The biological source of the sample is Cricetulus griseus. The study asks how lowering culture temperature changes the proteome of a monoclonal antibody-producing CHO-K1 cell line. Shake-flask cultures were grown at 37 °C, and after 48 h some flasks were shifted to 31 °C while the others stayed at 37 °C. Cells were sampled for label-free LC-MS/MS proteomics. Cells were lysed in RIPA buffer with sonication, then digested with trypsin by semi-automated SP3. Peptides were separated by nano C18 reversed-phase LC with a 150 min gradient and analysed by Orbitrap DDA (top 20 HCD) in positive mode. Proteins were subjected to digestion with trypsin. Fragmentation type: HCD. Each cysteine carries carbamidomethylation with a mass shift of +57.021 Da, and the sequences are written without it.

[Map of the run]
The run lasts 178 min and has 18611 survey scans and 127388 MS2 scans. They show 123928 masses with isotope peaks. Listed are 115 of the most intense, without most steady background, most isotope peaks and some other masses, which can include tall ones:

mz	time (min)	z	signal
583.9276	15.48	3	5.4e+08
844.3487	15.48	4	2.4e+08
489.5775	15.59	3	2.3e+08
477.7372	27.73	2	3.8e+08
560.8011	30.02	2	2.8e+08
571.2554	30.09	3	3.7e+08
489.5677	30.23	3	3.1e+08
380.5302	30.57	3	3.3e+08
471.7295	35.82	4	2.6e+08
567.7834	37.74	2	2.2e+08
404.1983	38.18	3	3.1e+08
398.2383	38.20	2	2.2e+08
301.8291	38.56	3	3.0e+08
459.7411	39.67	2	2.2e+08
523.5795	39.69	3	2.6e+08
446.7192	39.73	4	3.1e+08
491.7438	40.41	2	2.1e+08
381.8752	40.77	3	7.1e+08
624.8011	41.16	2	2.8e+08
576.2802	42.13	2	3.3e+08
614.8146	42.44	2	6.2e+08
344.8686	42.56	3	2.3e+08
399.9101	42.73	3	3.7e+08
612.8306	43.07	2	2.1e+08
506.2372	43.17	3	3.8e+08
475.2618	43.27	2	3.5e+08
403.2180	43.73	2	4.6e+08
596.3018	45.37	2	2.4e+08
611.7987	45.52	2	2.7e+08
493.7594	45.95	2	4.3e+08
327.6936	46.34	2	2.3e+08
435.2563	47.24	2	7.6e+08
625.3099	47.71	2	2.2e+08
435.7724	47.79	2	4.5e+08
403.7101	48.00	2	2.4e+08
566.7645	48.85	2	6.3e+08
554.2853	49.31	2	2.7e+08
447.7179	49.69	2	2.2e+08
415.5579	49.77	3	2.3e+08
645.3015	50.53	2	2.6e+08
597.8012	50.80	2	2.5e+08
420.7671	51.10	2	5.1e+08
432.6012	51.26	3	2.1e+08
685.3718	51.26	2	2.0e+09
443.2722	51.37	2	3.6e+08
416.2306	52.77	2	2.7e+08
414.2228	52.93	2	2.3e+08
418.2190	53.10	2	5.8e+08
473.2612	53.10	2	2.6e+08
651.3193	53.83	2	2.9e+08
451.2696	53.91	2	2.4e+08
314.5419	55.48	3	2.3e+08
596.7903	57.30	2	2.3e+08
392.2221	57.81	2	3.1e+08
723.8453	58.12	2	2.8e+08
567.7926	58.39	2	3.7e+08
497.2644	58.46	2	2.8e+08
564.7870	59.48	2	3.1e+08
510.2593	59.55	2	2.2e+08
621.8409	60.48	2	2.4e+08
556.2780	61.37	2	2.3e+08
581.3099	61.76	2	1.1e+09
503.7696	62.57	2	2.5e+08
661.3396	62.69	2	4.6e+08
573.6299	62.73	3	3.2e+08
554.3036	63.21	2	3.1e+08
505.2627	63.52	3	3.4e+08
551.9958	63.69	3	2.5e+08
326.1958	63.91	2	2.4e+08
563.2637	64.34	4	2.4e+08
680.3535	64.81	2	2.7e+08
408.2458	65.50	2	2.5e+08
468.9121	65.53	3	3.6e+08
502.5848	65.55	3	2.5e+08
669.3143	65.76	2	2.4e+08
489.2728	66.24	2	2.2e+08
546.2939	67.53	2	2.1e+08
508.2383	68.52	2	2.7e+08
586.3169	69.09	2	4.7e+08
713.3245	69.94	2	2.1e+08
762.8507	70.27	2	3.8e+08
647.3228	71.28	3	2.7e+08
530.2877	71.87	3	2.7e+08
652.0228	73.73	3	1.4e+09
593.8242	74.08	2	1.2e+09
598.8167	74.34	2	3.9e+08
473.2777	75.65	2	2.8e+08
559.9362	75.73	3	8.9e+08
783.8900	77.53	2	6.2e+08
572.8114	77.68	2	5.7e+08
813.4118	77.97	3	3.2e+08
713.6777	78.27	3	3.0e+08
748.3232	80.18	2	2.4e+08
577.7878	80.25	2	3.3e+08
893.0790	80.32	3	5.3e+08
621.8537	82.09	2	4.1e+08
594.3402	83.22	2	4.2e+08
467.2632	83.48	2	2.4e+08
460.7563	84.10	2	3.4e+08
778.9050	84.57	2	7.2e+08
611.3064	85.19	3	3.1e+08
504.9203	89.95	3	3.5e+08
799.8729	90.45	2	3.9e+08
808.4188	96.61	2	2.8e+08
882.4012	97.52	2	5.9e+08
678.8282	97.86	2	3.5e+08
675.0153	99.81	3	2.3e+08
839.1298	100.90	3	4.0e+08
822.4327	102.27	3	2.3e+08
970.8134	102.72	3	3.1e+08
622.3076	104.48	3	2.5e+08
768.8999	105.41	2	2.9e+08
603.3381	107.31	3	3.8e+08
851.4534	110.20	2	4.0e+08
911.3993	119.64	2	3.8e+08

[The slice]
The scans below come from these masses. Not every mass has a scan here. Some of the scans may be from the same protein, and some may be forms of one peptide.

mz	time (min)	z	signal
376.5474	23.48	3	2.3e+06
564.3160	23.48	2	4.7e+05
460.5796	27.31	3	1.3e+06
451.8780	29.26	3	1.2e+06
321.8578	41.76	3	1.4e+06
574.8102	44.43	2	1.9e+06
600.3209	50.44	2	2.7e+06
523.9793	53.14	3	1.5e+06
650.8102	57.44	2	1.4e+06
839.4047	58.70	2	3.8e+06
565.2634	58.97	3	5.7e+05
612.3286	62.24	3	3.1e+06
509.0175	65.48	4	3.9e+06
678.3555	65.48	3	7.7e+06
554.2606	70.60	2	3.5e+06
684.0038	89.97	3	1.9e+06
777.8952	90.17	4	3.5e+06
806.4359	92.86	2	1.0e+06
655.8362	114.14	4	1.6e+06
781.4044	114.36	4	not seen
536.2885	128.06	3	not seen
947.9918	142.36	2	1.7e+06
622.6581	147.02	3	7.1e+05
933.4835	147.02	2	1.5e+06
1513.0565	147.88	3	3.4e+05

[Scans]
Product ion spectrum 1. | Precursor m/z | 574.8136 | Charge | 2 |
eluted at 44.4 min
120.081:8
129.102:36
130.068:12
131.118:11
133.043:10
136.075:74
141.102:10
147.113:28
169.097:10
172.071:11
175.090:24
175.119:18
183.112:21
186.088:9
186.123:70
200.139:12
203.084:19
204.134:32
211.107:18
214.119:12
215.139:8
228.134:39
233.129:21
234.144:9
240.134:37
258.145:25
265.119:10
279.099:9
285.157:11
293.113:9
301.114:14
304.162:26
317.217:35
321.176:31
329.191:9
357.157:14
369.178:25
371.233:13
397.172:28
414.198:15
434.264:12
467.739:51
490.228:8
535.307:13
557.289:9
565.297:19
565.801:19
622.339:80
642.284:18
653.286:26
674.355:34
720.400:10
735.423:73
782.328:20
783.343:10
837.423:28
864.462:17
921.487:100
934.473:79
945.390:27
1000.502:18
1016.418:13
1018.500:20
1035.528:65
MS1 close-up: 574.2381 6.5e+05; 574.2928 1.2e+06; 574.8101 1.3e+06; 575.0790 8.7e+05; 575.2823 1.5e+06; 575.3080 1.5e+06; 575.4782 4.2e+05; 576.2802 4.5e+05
Best candidate: INGEISTISSK 0.90
Identified fragments:
129.102	y1-H2O
147.113	y1
200.139	a2
211.107	b2-NH3
228.134	b2
234.144	y2
285.157	b3
301.114	internal NGE
321.176	y3
397.172	b4-NH3
414.198	b4
434.264	y4
535.307	y5
565.801	prec-H2O 2+
622.339	y6
735.423	y7
864.462	y8
921.487	y9
1018.500	y10-NH3
1035.528	y10

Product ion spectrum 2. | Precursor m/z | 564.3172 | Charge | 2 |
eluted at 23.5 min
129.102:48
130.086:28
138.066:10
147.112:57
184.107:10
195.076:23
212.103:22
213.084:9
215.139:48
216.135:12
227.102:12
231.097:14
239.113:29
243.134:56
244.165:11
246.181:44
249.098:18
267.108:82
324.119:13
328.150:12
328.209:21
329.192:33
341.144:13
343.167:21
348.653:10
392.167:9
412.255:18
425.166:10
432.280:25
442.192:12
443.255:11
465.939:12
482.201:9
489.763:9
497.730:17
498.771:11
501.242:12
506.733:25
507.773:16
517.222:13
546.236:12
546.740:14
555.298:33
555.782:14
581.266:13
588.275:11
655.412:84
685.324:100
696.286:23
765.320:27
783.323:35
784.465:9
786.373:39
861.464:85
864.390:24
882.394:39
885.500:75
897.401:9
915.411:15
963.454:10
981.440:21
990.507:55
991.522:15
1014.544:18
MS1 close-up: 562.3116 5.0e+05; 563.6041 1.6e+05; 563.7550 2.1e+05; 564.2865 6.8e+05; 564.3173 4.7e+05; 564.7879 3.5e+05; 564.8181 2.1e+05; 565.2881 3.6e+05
Best candidate: IETEPVSKPK 0.99
Identified fragments:
129.102	y1-H2O
130.086	y1-NH3
147.112	y1
215.139	a2
243.134	b2
244.165	y2
328.150	internal TEP
328.209	y6 2+
412.255	internal PVSK
443.255	y8 2+
498.771	y9-H2O 2+
507.773	y9 2+
655.412	y6
885.500	y8
1014.544	y9
Another precursor seems to contribute: NPETPSGDGPR, 2+, precursor 563.76. Ions: b2 212.103, y3 329.192, b3 341.144, b4 442.192, y5 501.242, y6 588.275, y7 685.324, y8 786.373, y9 915.411

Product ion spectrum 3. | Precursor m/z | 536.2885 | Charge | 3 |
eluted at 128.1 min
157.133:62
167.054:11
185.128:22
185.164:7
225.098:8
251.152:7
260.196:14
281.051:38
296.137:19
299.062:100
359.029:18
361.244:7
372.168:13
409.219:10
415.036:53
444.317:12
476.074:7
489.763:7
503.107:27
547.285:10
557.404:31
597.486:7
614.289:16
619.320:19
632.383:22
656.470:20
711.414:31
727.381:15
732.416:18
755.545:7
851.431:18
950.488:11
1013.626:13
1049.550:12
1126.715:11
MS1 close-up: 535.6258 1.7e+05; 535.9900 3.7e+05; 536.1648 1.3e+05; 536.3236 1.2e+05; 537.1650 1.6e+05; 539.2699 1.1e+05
Best candidate: SHFLEIFLEELTK at M+1 0.90
Identified fragments:
225.098	b2
361.244	y3
372.168	b3
614.289	b5
619.320	y5
727.381	b6
732.416	y6

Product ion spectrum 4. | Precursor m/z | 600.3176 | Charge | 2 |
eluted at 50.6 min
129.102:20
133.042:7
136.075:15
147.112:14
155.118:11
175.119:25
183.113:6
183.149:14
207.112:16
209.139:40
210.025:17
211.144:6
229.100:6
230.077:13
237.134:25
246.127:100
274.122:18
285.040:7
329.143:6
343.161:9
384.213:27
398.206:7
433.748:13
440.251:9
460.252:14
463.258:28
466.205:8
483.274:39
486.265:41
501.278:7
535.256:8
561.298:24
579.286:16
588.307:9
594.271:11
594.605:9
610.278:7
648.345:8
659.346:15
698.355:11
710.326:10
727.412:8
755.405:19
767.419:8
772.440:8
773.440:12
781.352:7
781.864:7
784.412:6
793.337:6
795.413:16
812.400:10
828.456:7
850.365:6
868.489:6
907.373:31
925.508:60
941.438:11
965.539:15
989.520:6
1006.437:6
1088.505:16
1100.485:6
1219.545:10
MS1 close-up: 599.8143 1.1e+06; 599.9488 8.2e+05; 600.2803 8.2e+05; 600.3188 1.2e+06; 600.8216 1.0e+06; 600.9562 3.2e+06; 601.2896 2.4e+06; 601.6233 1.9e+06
Best candidate: CLPTLQPQNK at M+1 0.99
Identified fragments:
129.102	y1-H2O
133.042	a1
147.112	y1
246.127	a2
274.122	b2
440.251	internal PTLQ
463.258	y8 2+
486.265	y4
727.412	y6
828.456	y7
925.508	y8

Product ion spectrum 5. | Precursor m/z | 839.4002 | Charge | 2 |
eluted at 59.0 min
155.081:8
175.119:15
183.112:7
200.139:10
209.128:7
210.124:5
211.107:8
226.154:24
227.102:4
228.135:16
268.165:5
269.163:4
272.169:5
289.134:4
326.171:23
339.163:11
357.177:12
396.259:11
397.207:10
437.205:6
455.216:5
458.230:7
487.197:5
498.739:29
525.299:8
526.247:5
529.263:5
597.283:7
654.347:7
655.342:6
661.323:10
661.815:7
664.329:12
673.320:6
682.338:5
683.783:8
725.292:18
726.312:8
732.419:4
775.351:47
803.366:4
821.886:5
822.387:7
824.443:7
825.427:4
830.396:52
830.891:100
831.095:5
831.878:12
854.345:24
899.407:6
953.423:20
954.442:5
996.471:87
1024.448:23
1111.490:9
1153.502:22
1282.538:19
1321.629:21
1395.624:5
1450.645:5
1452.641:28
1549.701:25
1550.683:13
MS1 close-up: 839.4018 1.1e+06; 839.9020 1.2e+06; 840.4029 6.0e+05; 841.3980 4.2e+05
Best candidate: KPGLEEAVESTCAMR 0.99
Identified fragments:
155.081	internal PG
175.119	y1
209.128	b2-NH3
226.154	b2
268.165	internal PGL
289.134	y2-NH3
396.259	b4
397.207	internal PGLE
525.299	b5
526.247	internal PGLEE
597.283	internal PGLEEA
654.347	b6
775.351	y14 2+
824.443	b8
830.396	prec-H2O 2+
830.891	prec-NH3 2+
854.345	y7
953.423	y8
1024.448	y9
1153.502	y10
1282.538	y11
1395.624	y12
1452.641	y13
1549.701	y14

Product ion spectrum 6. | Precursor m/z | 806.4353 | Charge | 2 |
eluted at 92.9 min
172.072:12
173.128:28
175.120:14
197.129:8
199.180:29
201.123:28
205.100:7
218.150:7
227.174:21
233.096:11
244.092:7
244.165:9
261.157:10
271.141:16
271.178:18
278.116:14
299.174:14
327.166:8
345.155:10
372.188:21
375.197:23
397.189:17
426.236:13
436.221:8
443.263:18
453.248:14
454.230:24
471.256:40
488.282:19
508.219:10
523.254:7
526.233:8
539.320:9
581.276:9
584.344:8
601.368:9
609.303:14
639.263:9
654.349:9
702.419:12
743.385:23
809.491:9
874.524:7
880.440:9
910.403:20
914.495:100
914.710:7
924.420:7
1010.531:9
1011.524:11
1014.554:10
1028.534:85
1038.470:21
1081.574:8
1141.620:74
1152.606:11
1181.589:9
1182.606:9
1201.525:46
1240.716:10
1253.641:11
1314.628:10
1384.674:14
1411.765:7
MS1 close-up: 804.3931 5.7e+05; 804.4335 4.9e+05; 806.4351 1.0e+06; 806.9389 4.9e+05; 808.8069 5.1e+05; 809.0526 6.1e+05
Best candidate: SLGNVINPDTIINGGK 0.99
Identified fragments:
172.072	internal GN
173.128	a2
199.180	internal II-CO
201.123	b2
227.174	internal II
261.157	y3
271.141	internal GNV
372.188	b4
375.197	y4
443.263	a5
453.248	b5-H2O
454.230	b5-NH3
471.256	b5
488.282	y5
584.344	b6
601.368	y6
654.349	internal PDTIIN
702.419	y7
914.495	y9
1010.531	y10-H2O
1011.524	b10
1028.534	y10
1141.620	y11
1411.765	y14

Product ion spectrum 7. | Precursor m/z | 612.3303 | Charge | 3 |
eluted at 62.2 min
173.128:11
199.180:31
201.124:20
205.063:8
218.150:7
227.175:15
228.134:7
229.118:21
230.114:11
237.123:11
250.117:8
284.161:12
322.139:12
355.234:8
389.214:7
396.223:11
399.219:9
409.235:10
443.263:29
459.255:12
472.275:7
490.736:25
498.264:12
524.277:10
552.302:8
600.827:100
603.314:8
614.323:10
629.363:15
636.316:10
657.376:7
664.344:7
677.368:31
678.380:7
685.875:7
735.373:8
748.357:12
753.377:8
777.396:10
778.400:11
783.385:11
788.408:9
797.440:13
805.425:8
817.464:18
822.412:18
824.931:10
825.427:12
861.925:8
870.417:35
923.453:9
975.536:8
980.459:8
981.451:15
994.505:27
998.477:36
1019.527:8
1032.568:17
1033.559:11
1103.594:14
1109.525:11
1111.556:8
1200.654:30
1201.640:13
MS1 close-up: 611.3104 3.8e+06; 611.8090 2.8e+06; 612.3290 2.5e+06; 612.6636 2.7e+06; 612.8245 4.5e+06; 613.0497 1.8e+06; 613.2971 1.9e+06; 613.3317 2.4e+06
Best candidate: ISTYGLPAGGIQPHPQAK 0.99
Identified fragments:
173.128	a2
201.124	b2
218.150	y2
228.134	internal GGI
284.161	b3-H2O
322.139	internal TYG
396.223	internal GIQP
443.263	y4
552.302	y11 2+
600.827	y12 2+
657.376	y13 2+
677.368	y6
685.875	y14 2+
788.408	y7-NH3
805.425	y7
975.536	y9
1032.568	y10
1103.594	y11
1200.654	y12
Another precursor seems to contribute: ILQSFTVDSSK, 2+, precursor 612.83. Ions: b2 227.175, b3 355.234, y6 636.316, y7 783.385, y8 870.417, y9 998.477

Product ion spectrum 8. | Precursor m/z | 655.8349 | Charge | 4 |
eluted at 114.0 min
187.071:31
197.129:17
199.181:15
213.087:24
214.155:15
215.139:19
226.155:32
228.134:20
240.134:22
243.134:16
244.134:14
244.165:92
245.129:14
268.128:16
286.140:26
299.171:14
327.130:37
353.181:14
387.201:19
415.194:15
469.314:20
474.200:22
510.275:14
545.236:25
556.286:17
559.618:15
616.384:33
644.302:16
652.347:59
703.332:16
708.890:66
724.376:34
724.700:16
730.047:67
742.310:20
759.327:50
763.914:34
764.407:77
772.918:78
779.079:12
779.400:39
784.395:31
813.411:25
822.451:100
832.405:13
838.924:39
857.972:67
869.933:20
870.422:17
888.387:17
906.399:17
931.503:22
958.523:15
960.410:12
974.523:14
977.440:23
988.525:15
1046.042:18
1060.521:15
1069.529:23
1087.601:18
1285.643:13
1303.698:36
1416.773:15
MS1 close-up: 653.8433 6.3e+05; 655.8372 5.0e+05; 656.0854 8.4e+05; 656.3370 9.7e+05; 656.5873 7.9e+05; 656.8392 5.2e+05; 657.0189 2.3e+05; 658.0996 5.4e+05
Best candidate: EGVFPDNFAVQISELDKDFPKPK 0.99
Identified fragments:
187.071	b2
213.087	internal PD
215.139	internal EL-CO
226.155	y2-H2O
228.134	internal VQ
243.134	internal EL
244.165	y2
245.129	internal FP
268.128	b3-H2O
286.140	b3
299.171	internal AVQ
327.130	internal PDN
415.194	b4-H2O
469.314	y4
474.200	internal FPDN
545.236	internal PDNFA
616.384	y5
644.302	internal PDNFAV
652.347	y11 2+
708.890	y12 2+
730.047	y19 3+
742.310	b7-NH3
759.327	b7
763.914	y13-H2O 2+
764.407	y13-NH3 2+
772.918	y13 2+
779.079	y20 3+
822.451	y14 2+
857.972	y15 2+
888.387	b8-H2O
906.399	b8
931.503	y16 2+
960.410	b9-NH3
974.523	y8
977.440	b9
988.525	y17 2+
1046.042	y18 2+
1087.601	y9
1303.698	y11
1416.773	y12

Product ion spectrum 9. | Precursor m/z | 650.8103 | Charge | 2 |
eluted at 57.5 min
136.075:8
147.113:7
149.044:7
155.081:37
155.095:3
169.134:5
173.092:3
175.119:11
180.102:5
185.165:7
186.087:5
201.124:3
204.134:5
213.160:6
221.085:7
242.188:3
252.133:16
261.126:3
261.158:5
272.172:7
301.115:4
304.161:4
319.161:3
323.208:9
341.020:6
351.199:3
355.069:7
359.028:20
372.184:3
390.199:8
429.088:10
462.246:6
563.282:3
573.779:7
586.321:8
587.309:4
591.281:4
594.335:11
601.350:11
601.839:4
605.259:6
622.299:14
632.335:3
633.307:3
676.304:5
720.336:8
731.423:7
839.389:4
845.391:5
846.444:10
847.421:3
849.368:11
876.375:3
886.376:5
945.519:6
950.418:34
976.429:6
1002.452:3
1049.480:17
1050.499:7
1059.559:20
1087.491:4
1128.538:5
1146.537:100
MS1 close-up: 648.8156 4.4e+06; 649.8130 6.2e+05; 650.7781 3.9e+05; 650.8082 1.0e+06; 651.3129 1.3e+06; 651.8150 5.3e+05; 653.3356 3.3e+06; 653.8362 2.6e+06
Best candidate: GPPVTEEEWTR 0.99
Identified fragments:
155.081	b2
175.119	y1
201.124	internal VT
252.133	b3
323.208	a4
351.199	b4
462.246	y3
563.282	b6-H2O
573.779	y9 2+
591.281	y4
622.299	y10 2+
720.336	y5
839.389	b8
849.368	y6
950.418	y7
1049.480	y8
1128.538	y9-H2O
1146.537	y9

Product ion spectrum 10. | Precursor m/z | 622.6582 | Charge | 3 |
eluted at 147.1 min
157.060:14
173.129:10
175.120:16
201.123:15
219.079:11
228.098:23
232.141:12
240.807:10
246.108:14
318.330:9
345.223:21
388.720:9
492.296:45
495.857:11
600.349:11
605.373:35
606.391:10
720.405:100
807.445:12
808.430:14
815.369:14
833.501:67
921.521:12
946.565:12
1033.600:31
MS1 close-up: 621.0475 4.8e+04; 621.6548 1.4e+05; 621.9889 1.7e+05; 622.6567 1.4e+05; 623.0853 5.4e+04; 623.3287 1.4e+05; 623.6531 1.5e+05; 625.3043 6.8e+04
Best candidate: SSALDDPFSILDLFLGR 0.99
Identified fragments:
157.060	b2-H2O
173.129	internal SI-CO
175.120	y1
201.123	internal SI
228.098	b3-H2O
232.141	y2
246.108	b3
345.223	y3
492.296	y4
605.373	y5
720.405	y6
815.369	b8-H2O
833.501	y7
946.565	y8
1033.600	y9

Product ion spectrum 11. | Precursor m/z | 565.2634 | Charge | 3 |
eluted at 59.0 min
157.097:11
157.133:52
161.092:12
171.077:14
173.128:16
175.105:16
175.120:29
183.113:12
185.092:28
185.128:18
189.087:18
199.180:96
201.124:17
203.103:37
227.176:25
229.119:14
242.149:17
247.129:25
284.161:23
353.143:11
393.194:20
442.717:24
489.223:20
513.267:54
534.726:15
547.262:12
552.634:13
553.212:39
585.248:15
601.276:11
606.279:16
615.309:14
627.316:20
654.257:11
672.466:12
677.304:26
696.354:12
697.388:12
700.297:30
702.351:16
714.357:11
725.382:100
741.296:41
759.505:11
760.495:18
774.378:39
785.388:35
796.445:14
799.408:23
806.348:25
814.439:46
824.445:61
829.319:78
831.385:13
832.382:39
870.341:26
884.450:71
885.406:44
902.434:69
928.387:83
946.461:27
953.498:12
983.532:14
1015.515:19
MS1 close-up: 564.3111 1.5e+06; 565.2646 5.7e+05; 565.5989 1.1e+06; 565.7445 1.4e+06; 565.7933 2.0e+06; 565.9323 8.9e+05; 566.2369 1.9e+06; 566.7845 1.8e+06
Compared with scan 5, this peptide measures about 15.98 Da heavier. The peaks in common include that scan's b8 and y1. Shifted by that mass: that scan's y7 to 870.341.
Best candidate: KPGLEEAVESTCAM[+15.9949]R 0.99
Identified fragments:
175.120	y1
393.194	y3
489.223	y4-CH4SO
553.212	y4
585.248	y10 2+
654.257	y5
677.304	y6-CH4SO
697.388	a7
725.382	b7
741.296	y6
806.348	y7-CH4SO
824.445	b8
870.341	y7
953.498	b9

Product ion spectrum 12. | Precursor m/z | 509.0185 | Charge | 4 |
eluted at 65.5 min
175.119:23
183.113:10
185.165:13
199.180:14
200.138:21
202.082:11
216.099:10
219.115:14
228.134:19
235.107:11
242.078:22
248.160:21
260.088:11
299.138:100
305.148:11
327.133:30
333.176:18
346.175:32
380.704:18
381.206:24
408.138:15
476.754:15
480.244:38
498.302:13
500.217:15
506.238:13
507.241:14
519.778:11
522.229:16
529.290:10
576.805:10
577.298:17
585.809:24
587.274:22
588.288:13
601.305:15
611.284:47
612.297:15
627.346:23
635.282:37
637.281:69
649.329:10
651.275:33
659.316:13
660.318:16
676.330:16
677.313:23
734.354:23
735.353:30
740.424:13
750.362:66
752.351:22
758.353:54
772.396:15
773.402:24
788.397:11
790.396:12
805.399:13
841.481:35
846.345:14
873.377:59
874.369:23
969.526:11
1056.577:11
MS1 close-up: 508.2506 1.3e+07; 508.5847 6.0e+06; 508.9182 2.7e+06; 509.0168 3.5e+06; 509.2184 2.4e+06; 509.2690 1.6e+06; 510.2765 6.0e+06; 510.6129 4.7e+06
Best candidate: TKDEYLINSQTIEHITK 0.99
Identified fragments:
248.160	y2
408.138	internal DEY
476.754	y8-NH3 2+
480.244	b8-H2O 2+
498.302	y4
519.778	y9-H2O 2+
576.805	y10-H2O 2+
577.298	y10-NH3 2+
585.809	y10 2+
588.288	b10-NH3 2+
627.346	y5
637.281	b5
740.424	y6
750.362	b6
841.481	y7
969.526	y8
1056.577	y9
Another precursor seems to contribute: VKEGM[+15.9949]NIVEAMER, 3+, precursor 507.92. Ions: y1 175.119, y4 506.238, y5 635.282, y6 734.354, b7 788.397

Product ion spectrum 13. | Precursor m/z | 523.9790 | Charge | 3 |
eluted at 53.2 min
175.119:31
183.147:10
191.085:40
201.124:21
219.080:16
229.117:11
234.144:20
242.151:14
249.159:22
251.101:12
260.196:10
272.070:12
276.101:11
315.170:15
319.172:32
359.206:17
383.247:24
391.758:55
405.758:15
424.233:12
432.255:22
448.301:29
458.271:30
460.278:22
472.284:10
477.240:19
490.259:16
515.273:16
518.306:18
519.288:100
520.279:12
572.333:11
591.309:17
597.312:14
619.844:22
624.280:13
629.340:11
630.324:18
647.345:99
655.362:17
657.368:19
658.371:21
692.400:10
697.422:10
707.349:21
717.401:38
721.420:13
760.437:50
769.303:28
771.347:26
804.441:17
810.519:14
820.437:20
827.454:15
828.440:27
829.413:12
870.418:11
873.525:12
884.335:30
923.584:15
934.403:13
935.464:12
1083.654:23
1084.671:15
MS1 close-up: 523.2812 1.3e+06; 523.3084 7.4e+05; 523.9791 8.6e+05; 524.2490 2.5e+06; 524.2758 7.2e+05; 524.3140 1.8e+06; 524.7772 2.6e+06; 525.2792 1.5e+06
Best candidate: KTEKPLILQSLGSR 0.99
Identified fragments:
175.119	y1
315.170	y6-H2O 2+
319.172	y3
405.758	b7 2+
432.255	y4
518.306	prec-NH3 3+
519.288	y5
629.340	y6-H2O
630.324	y6-NH3
647.345	y6
697.422	b6
721.420	y13 2+
760.437	y7
923.584	b8
1083.654	y10

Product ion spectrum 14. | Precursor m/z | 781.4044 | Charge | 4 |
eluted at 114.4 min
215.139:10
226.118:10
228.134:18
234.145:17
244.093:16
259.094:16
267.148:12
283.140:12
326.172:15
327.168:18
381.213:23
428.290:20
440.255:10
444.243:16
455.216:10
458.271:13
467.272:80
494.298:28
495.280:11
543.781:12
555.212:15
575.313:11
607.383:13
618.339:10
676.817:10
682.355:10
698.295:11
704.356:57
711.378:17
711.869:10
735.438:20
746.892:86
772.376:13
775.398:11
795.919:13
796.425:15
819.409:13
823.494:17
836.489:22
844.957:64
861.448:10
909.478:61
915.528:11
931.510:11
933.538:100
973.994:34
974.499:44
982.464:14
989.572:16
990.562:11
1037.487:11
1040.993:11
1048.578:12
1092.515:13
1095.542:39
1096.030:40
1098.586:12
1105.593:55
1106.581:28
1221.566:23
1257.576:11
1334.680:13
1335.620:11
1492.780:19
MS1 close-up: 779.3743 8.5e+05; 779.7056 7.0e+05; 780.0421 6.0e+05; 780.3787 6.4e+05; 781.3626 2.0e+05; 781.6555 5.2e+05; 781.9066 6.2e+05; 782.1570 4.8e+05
Best candidate: VVEKDSDVLLHWAPVEEAGDPTQILFSK 0.99
Identified fragments:
234.145	y2
244.093	internal AGD
259.094	internal EE
326.172	internal PVE
327.168	internal PTQ
381.213	y3
455.216	internal PVEE
458.271	y8-H2O 2+
467.272	y8 2+
494.298	y4
607.383	y5
618.339	b11 2+
711.378	b12 2+
735.438	y6
746.892	b13 2+
836.489	y7
844.957	b15 2+
909.478	b16 2+
915.528	y8-H2O
933.538	y8
973.994	b17 2+
974.499	b17 2+ 13C
1048.578	y9
1095.542	b20 2+
1105.593	y10
1492.780	b13

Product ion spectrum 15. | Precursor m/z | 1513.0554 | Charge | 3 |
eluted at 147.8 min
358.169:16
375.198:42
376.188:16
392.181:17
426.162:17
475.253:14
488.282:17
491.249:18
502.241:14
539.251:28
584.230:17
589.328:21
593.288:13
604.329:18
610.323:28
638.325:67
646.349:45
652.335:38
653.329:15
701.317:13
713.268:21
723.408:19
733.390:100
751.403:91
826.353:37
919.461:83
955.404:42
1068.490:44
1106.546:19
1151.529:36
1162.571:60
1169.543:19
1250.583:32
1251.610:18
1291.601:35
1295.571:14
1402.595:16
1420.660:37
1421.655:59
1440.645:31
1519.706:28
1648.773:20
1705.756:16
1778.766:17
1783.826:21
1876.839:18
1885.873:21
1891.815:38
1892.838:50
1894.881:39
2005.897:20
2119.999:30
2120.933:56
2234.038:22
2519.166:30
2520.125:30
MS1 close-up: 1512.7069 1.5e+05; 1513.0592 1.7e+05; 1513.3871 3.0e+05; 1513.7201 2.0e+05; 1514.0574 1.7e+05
Best candidate: VLFDYIPQNEDELELTVGDIIDIN[+0.9840]EEVEEGWWSGTLNNK 0.85
Identified fragments:
358.169	y3-NH3
375.198	y3
376.188	internal LFD
392.181	internal DYI
426.162	internal FDY
475.253	b4
488.282	y4
539.251	internal LFDY
584.230	internal PQNED
589.328	y5
610.323	a5
638.325	b5
646.349	y6
713.268	internal PQNEDE
723.408	a6
733.390	y7
751.403	b6
919.461	y8
1162.571	y10
1291.601	y11
1420.660	y12
1421.655	y12 13C
1519.706	y13
1648.773	y14
1892.838	y16
2005.897	y17
2120.933	y18
2234.038	y19
2519.166	y22

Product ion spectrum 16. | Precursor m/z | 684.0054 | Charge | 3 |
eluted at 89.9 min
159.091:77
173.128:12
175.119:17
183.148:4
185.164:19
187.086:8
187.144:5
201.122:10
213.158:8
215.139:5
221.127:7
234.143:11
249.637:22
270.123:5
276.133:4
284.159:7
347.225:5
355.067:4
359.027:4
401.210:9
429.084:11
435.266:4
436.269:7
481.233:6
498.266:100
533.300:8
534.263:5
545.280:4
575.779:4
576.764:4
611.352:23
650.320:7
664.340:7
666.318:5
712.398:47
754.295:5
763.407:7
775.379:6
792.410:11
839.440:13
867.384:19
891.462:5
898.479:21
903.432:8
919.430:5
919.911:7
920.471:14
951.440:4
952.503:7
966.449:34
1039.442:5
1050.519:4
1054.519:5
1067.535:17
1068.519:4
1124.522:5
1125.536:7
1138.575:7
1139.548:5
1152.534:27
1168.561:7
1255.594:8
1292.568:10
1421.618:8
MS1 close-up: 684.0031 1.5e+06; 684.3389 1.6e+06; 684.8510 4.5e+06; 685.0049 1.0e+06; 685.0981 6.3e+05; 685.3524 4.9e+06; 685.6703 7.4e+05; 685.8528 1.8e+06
Best candidate: LVEEHGSDVWWTLPPER 0.99
Identified fragments:
159.091	imm. W
175.119	y1
185.164	a2
187.144	internal TL-CO
213.158	b2
215.139	internal TL
249.637	y4 2+
401.210	y3
481.233	y4-NH3
498.266	y4
534.263	y8-NH3 2+
576.764	b10 2+
611.352	y5
712.398	y6
867.384	b8
898.479	y7
919.430	y15 2+
966.449	b9
1067.535	y8-NH3
1152.534	b10

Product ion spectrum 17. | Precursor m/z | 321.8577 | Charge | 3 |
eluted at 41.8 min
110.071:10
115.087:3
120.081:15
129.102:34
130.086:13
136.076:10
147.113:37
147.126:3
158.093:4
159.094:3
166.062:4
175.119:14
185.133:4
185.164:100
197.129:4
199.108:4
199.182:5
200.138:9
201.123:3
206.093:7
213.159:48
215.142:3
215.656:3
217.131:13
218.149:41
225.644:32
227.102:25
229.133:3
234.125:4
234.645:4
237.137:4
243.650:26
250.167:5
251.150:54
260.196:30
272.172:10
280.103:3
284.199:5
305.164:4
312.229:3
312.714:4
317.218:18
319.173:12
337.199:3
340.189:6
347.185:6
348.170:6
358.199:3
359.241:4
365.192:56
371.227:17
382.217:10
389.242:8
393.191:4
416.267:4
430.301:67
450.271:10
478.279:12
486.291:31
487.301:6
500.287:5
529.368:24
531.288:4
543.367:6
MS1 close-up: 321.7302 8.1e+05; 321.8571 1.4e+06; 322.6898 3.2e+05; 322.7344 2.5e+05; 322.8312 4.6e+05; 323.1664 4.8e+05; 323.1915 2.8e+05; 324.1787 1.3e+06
Best candidate: LHNIPELK 0.99
Identified fragments:
110.071	imm. H
129.102	y1-H2O
130.086	y1-NH3
147.113	y1
234.645	y4-H2O 2+
243.650	y4 2+
251.150	b2
260.196	y2
337.199	a3
340.189	internal IPE
347.185	b3-H2O
365.192	b3
371.227	y3-H2O
389.242	y3
478.279	b4
486.291	y4

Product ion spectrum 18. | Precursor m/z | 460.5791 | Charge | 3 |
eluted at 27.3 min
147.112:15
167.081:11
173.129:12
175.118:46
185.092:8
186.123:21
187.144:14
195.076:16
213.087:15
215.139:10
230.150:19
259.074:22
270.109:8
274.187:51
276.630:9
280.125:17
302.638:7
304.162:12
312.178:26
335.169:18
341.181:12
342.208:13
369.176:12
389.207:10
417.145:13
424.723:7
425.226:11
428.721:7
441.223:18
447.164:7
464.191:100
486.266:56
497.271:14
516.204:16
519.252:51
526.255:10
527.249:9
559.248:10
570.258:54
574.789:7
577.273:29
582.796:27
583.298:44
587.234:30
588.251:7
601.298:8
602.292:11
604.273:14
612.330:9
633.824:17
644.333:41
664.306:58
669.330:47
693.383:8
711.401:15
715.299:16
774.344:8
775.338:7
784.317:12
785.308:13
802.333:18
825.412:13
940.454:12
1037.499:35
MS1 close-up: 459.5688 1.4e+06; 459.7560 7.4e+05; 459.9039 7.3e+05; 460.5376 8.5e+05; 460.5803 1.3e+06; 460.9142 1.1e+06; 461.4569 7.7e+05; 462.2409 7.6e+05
Best candidate: ITKPDGVVEEHR 0.99
Identified fragments:
175.118	y1
187.144	a2
215.139	b2
270.109	internal PDG
276.630	y4-H2O 2+
312.178	y2
335.169	y5 2+
341.181	internal KPD
369.176	internal PDGV
441.223	y3
519.252	y9 2+
570.258	y4
574.789	y10-NH3 2+
583.298	y10 2+
612.330	b6
633.824	y11 2+
669.330	y5
693.383	b7-H2O
711.401	b7
825.412	y7
940.454	y8
1037.499	y9
Another precursor seems to contribute: DDREAQSICER, 3+, precursor 460.20. Ions: y2 304.162, y3 464.191, b4 516.204, y4 577.273, y5 664.306, b6 715.299, b7 802.333

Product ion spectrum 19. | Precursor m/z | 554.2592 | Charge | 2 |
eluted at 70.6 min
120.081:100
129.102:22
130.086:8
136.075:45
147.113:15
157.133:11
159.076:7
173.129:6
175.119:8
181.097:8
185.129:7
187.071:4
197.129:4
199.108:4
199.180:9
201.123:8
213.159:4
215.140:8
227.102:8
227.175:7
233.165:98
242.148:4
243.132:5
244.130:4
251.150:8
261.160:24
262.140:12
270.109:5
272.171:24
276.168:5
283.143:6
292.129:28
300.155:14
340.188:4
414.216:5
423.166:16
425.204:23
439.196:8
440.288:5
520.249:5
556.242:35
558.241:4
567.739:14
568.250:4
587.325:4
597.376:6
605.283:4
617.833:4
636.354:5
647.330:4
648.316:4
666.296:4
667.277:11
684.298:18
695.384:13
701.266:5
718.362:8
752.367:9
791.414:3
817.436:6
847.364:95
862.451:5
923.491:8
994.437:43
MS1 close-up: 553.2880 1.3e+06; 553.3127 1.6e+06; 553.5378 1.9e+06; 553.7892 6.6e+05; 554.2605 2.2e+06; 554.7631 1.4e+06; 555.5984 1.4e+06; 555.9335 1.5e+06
Best candidate: LFYQMYDK 0.99
Identified fragments:
120.081	imm. F
129.102	y1-H2O
130.086	y1-NH3
136.075	imm. Y
147.113	y1
233.165	a2
244.130	y2-H2O
261.160	b2
262.140	y2
270.109	y4-NH3 2+
292.129	internal YQ
423.166	internal YQM
425.204	y3
439.196	internal FYQ
556.242	y4
666.296	b5-NH3
667.277	y5-NH3
684.298	y5
847.364	y6
994.437	y7

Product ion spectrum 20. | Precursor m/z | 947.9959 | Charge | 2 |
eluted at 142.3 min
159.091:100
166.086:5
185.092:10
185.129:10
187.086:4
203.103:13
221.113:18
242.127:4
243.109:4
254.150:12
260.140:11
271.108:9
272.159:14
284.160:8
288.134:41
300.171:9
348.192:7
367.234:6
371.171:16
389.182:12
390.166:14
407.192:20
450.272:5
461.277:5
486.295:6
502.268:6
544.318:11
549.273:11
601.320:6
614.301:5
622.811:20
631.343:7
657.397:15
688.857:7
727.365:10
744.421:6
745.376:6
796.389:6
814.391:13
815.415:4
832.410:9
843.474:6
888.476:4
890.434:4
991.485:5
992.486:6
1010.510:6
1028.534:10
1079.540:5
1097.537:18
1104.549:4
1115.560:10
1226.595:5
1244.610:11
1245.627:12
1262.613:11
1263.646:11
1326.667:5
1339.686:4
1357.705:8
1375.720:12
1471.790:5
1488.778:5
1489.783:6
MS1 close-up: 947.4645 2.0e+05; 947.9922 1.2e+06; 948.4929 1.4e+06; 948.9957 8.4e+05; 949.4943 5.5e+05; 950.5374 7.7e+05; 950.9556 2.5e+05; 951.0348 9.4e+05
Best candidate: LASLTDGSSPVSFLIWTT 0.99
Identified fragments:
159.091	imm. W
185.092	internal SP
185.129	b2
203.103	y2-H2O
221.113	y2
254.150	b3-H2O
260.140	internal WT-CO
272.159	b3
284.160	internal SPV
288.134	internal WT
300.171	internal IW
348.192	internal SFL
367.234	b4-H2O
389.182	y3-H2O
407.192	y3
461.277	internal SFLI
486.295	b5
502.268	y4-H2O
544.318	internal PVSFL
601.320	b6
657.397	internal PVSFLI
727.365	b8-H2O
745.376	b8
814.391	b9-H2O
832.410	b9
1010.510	b11-H2O
1028.534	b11
1097.537	b12-H2O
1115.560	b12
1244.610	b13-H2O
1262.613	b13
1357.705	b14-H2O
1375.720	b14
1488.778	b15
1489.783	b15 13C

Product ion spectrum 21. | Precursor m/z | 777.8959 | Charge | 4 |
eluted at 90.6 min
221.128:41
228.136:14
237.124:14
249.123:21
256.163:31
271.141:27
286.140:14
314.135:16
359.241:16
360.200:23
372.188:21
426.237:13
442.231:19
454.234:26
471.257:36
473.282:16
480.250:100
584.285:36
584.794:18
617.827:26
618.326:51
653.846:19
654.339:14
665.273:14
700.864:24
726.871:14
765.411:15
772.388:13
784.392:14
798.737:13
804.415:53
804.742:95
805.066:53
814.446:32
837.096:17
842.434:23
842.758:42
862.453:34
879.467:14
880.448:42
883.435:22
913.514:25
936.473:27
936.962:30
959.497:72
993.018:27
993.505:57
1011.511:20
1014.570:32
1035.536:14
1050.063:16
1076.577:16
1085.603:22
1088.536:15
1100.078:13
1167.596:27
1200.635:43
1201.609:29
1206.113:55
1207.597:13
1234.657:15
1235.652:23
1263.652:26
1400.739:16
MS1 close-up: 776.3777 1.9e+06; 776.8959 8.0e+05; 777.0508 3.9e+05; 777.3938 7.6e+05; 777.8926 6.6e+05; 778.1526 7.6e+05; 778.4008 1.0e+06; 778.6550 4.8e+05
Compared with scan 6, the neutral mass is about 1496.70 Da heavier. The peaks in common include that scan's b4, b5 and b10.
Best candidate: SLGNVINPDTIINGGKDPSKEPPYGADALR 0.90
Identified fragments:
271.141	internal GNV
314.135	internal PDT
359.241	y3
372.188	b4
442.231	internal PSKE
454.234	b5-NH3
471.257	b5
480.250	y9 2+
700.864	y13 2+
804.415	y23 3+
842.434	y24 3+
862.453	y8
936.473	y18 2+
959.497	y9
993.018	y19 2+
993.505	b10-H2O
1011.511	b10
1088.536	y10
1100.078	y21 2+
1206.113	y23 2+
1400.739	y13

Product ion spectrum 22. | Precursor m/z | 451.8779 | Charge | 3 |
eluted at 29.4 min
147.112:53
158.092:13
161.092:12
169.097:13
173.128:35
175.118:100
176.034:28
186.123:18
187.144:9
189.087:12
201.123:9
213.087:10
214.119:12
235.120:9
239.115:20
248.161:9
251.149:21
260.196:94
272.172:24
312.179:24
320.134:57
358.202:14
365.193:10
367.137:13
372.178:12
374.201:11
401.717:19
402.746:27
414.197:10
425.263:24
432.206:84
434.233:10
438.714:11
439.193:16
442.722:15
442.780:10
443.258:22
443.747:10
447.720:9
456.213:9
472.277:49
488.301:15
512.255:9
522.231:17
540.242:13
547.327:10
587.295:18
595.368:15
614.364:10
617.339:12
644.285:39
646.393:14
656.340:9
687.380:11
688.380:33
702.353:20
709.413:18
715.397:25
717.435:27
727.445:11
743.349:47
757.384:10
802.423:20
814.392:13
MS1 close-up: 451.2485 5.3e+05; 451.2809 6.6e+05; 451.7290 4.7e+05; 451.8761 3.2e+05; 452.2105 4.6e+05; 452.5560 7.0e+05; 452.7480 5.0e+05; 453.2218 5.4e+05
Best candidate: HTAETADT[-18.0106]LCPR 0.50; HTAETAD[-18.0106]TLCPR 0.40
The peaks do not settle the modification site.
Identified fragments (best match):
158.092	y1-NH3
175.118	y1
239.115	b2
272.172	y2
372.178	y6 2+
432.206	y3
439.193	b4
522.231	b5-H2O
540.242	b5
743.349	y6
814.392	y7

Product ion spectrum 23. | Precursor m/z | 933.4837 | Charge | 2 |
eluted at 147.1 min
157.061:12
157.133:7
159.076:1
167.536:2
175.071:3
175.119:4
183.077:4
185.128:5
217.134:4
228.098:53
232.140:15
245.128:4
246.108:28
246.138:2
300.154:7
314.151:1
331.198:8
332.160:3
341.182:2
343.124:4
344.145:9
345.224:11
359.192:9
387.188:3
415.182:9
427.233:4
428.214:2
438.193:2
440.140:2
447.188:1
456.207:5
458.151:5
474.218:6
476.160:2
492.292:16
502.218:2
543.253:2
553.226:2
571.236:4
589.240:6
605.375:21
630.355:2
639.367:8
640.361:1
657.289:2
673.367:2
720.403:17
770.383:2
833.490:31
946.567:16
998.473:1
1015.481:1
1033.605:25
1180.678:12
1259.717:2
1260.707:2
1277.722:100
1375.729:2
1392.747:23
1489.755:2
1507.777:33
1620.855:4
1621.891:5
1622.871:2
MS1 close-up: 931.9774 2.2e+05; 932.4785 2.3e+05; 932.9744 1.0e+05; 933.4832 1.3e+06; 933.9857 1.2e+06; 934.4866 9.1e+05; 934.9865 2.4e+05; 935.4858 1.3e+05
Same neutral mass as scan 10, at another charge and at about the same time. Shared peaks include that scan's y2, y3, y4, y5, y6, y7, y8 and y9.
Best candidate: SSALDDPFSILDLFLGR 0.99
Identified fragments:
157.061	b2-H2O
157.133	internal AL-CO
159.076	internal SA
175.071	b2
175.119	y1
185.128	internal AL
217.134	internal PF-CO
228.098	b3-H2O
232.140	y2
245.128	internal PF
246.108	b3
300.154	internal ALD
314.151	internal PFS-H2O
331.198	a4
332.160	internal PFS
341.182	b4-H2O
344.145	internal LDD
345.224	y3
359.192	b4
387.188	internal SALD
415.182	internal ALDD
447.188	internal DPFS
456.207	b5-H2O
474.218	b5
492.292	y4
571.236	b6-H2O
589.240	b6
605.375	y5
630.355	y11-H2O 2+
639.367	y11 2+
720.403	y6
833.490	y7
946.567	y8
1033.605	y9
1180.678	y10
1259.717	y11-H2O
1260.707	y11-NH3
1277.722	y11
1375.729	y12-NH3
1392.747	y12
1489.755	y13-H2O
1507.777	y13
1620.855	y14

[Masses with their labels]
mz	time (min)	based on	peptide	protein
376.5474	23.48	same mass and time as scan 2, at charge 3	IETEPVSKPK	Cd2ap
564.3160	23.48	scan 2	IETEPVSKPK	Cd2ap
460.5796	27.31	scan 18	ITKPDGVVEEHR	Hax1
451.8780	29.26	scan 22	HTAETADT[-18.0106]LCPR (site uncertain)	Iars2
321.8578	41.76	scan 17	LHNIPELK	TBC1 domain family member 17 (G3I717)
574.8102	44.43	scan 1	INGEISTISSK	Cd2ap
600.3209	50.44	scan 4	CLPTLQPQNK at M+1	Rrp1
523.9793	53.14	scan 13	KTEKPLILQSLGSR	Cd2ap
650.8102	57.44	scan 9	GPPVTEEEWTR	TBC1 domain family member 17 (G3I717)
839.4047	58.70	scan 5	KPGLEEAVESTCAMR	Iars2
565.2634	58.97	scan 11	KPGLEEAVESTCAM[+15.9949]R	Iars2
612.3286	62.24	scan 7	ISTYGLPAGGIQPHPQAK	Cd2ap
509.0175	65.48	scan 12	TKDEYLINSQTIEHITK	Iars2
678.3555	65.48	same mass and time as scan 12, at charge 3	TKDEYLINSQTIEHITK	Iars2
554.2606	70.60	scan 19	LFYQMYDK	Iars2
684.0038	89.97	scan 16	LVEEHGSDVWWTLPPER	Iars2
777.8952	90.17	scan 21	SLGNVINPDTIINGGKDPSKEPPYGADALR	Iars2
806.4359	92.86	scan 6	SLGNVINPDTIINGGK	Iars2
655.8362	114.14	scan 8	EGVFPDNFAVQISELDKDFPKPK	Cd2ap
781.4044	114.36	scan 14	VVEKDSDVLLHWAPVEEAGDPTQILFSK	TBC1 domain family member 17 (G3I717)
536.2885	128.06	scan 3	SHFLEIFLEELTK at M+1	Rrp1
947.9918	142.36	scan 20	LASLTDGSSPVSFLIWTT	Iars2
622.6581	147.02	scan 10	SSALDDPFSILDLFLGR	Hax1
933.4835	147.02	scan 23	SSALDDPFSILDLFLGR	Hax1
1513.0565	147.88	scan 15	VLFDYIPQNEDELELTVGDIIDIN[+0.9840]EEVEEGWWSGTLNNK	Cd2ap

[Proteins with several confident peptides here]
- Scans 1, 2, 7, 8, 13 and 15: 6 peptides of SH3 domain-containing kinase-binding protein 1 (Cd2ap, A0A8C2QK57). These scans cover residues 85-102, 115-153, 240-253, 317-339 and 426-446 of its 637 residues.
- Scans 3 and 4: 2 peptides of Ribosomal RNA processing 1 (Rrp1, A0A3L7IEK8). These scans cover residues 167-179 and 365-374 of its 439 residues.
- Scans 5, 6, 11, 12, 16, 19, 20, 21 and 22: 8 peptides of Isoleucine--tRNA ligase, mitochondrial (Iars2, A0A8C2MXZ6). These scans cover residues 226-233, 282-299, 539-572, 668-697, 872-886 and 993-1004 of its 1012 residues.
- Scans 9, 14 and 17: 3 peptides of TBC1 domain family member 17 (I79_019298, G3I717). These scans cover residues 37-64, 279-289 and 297-304 of its 673 residues.
- Scans 10, 18 and 23: 2 peptides of HCLS1-associated protein X-1 (Hax1, A0A3L7IGC1). These scans cover residues 214-225 and 256-272 of its 277 residues.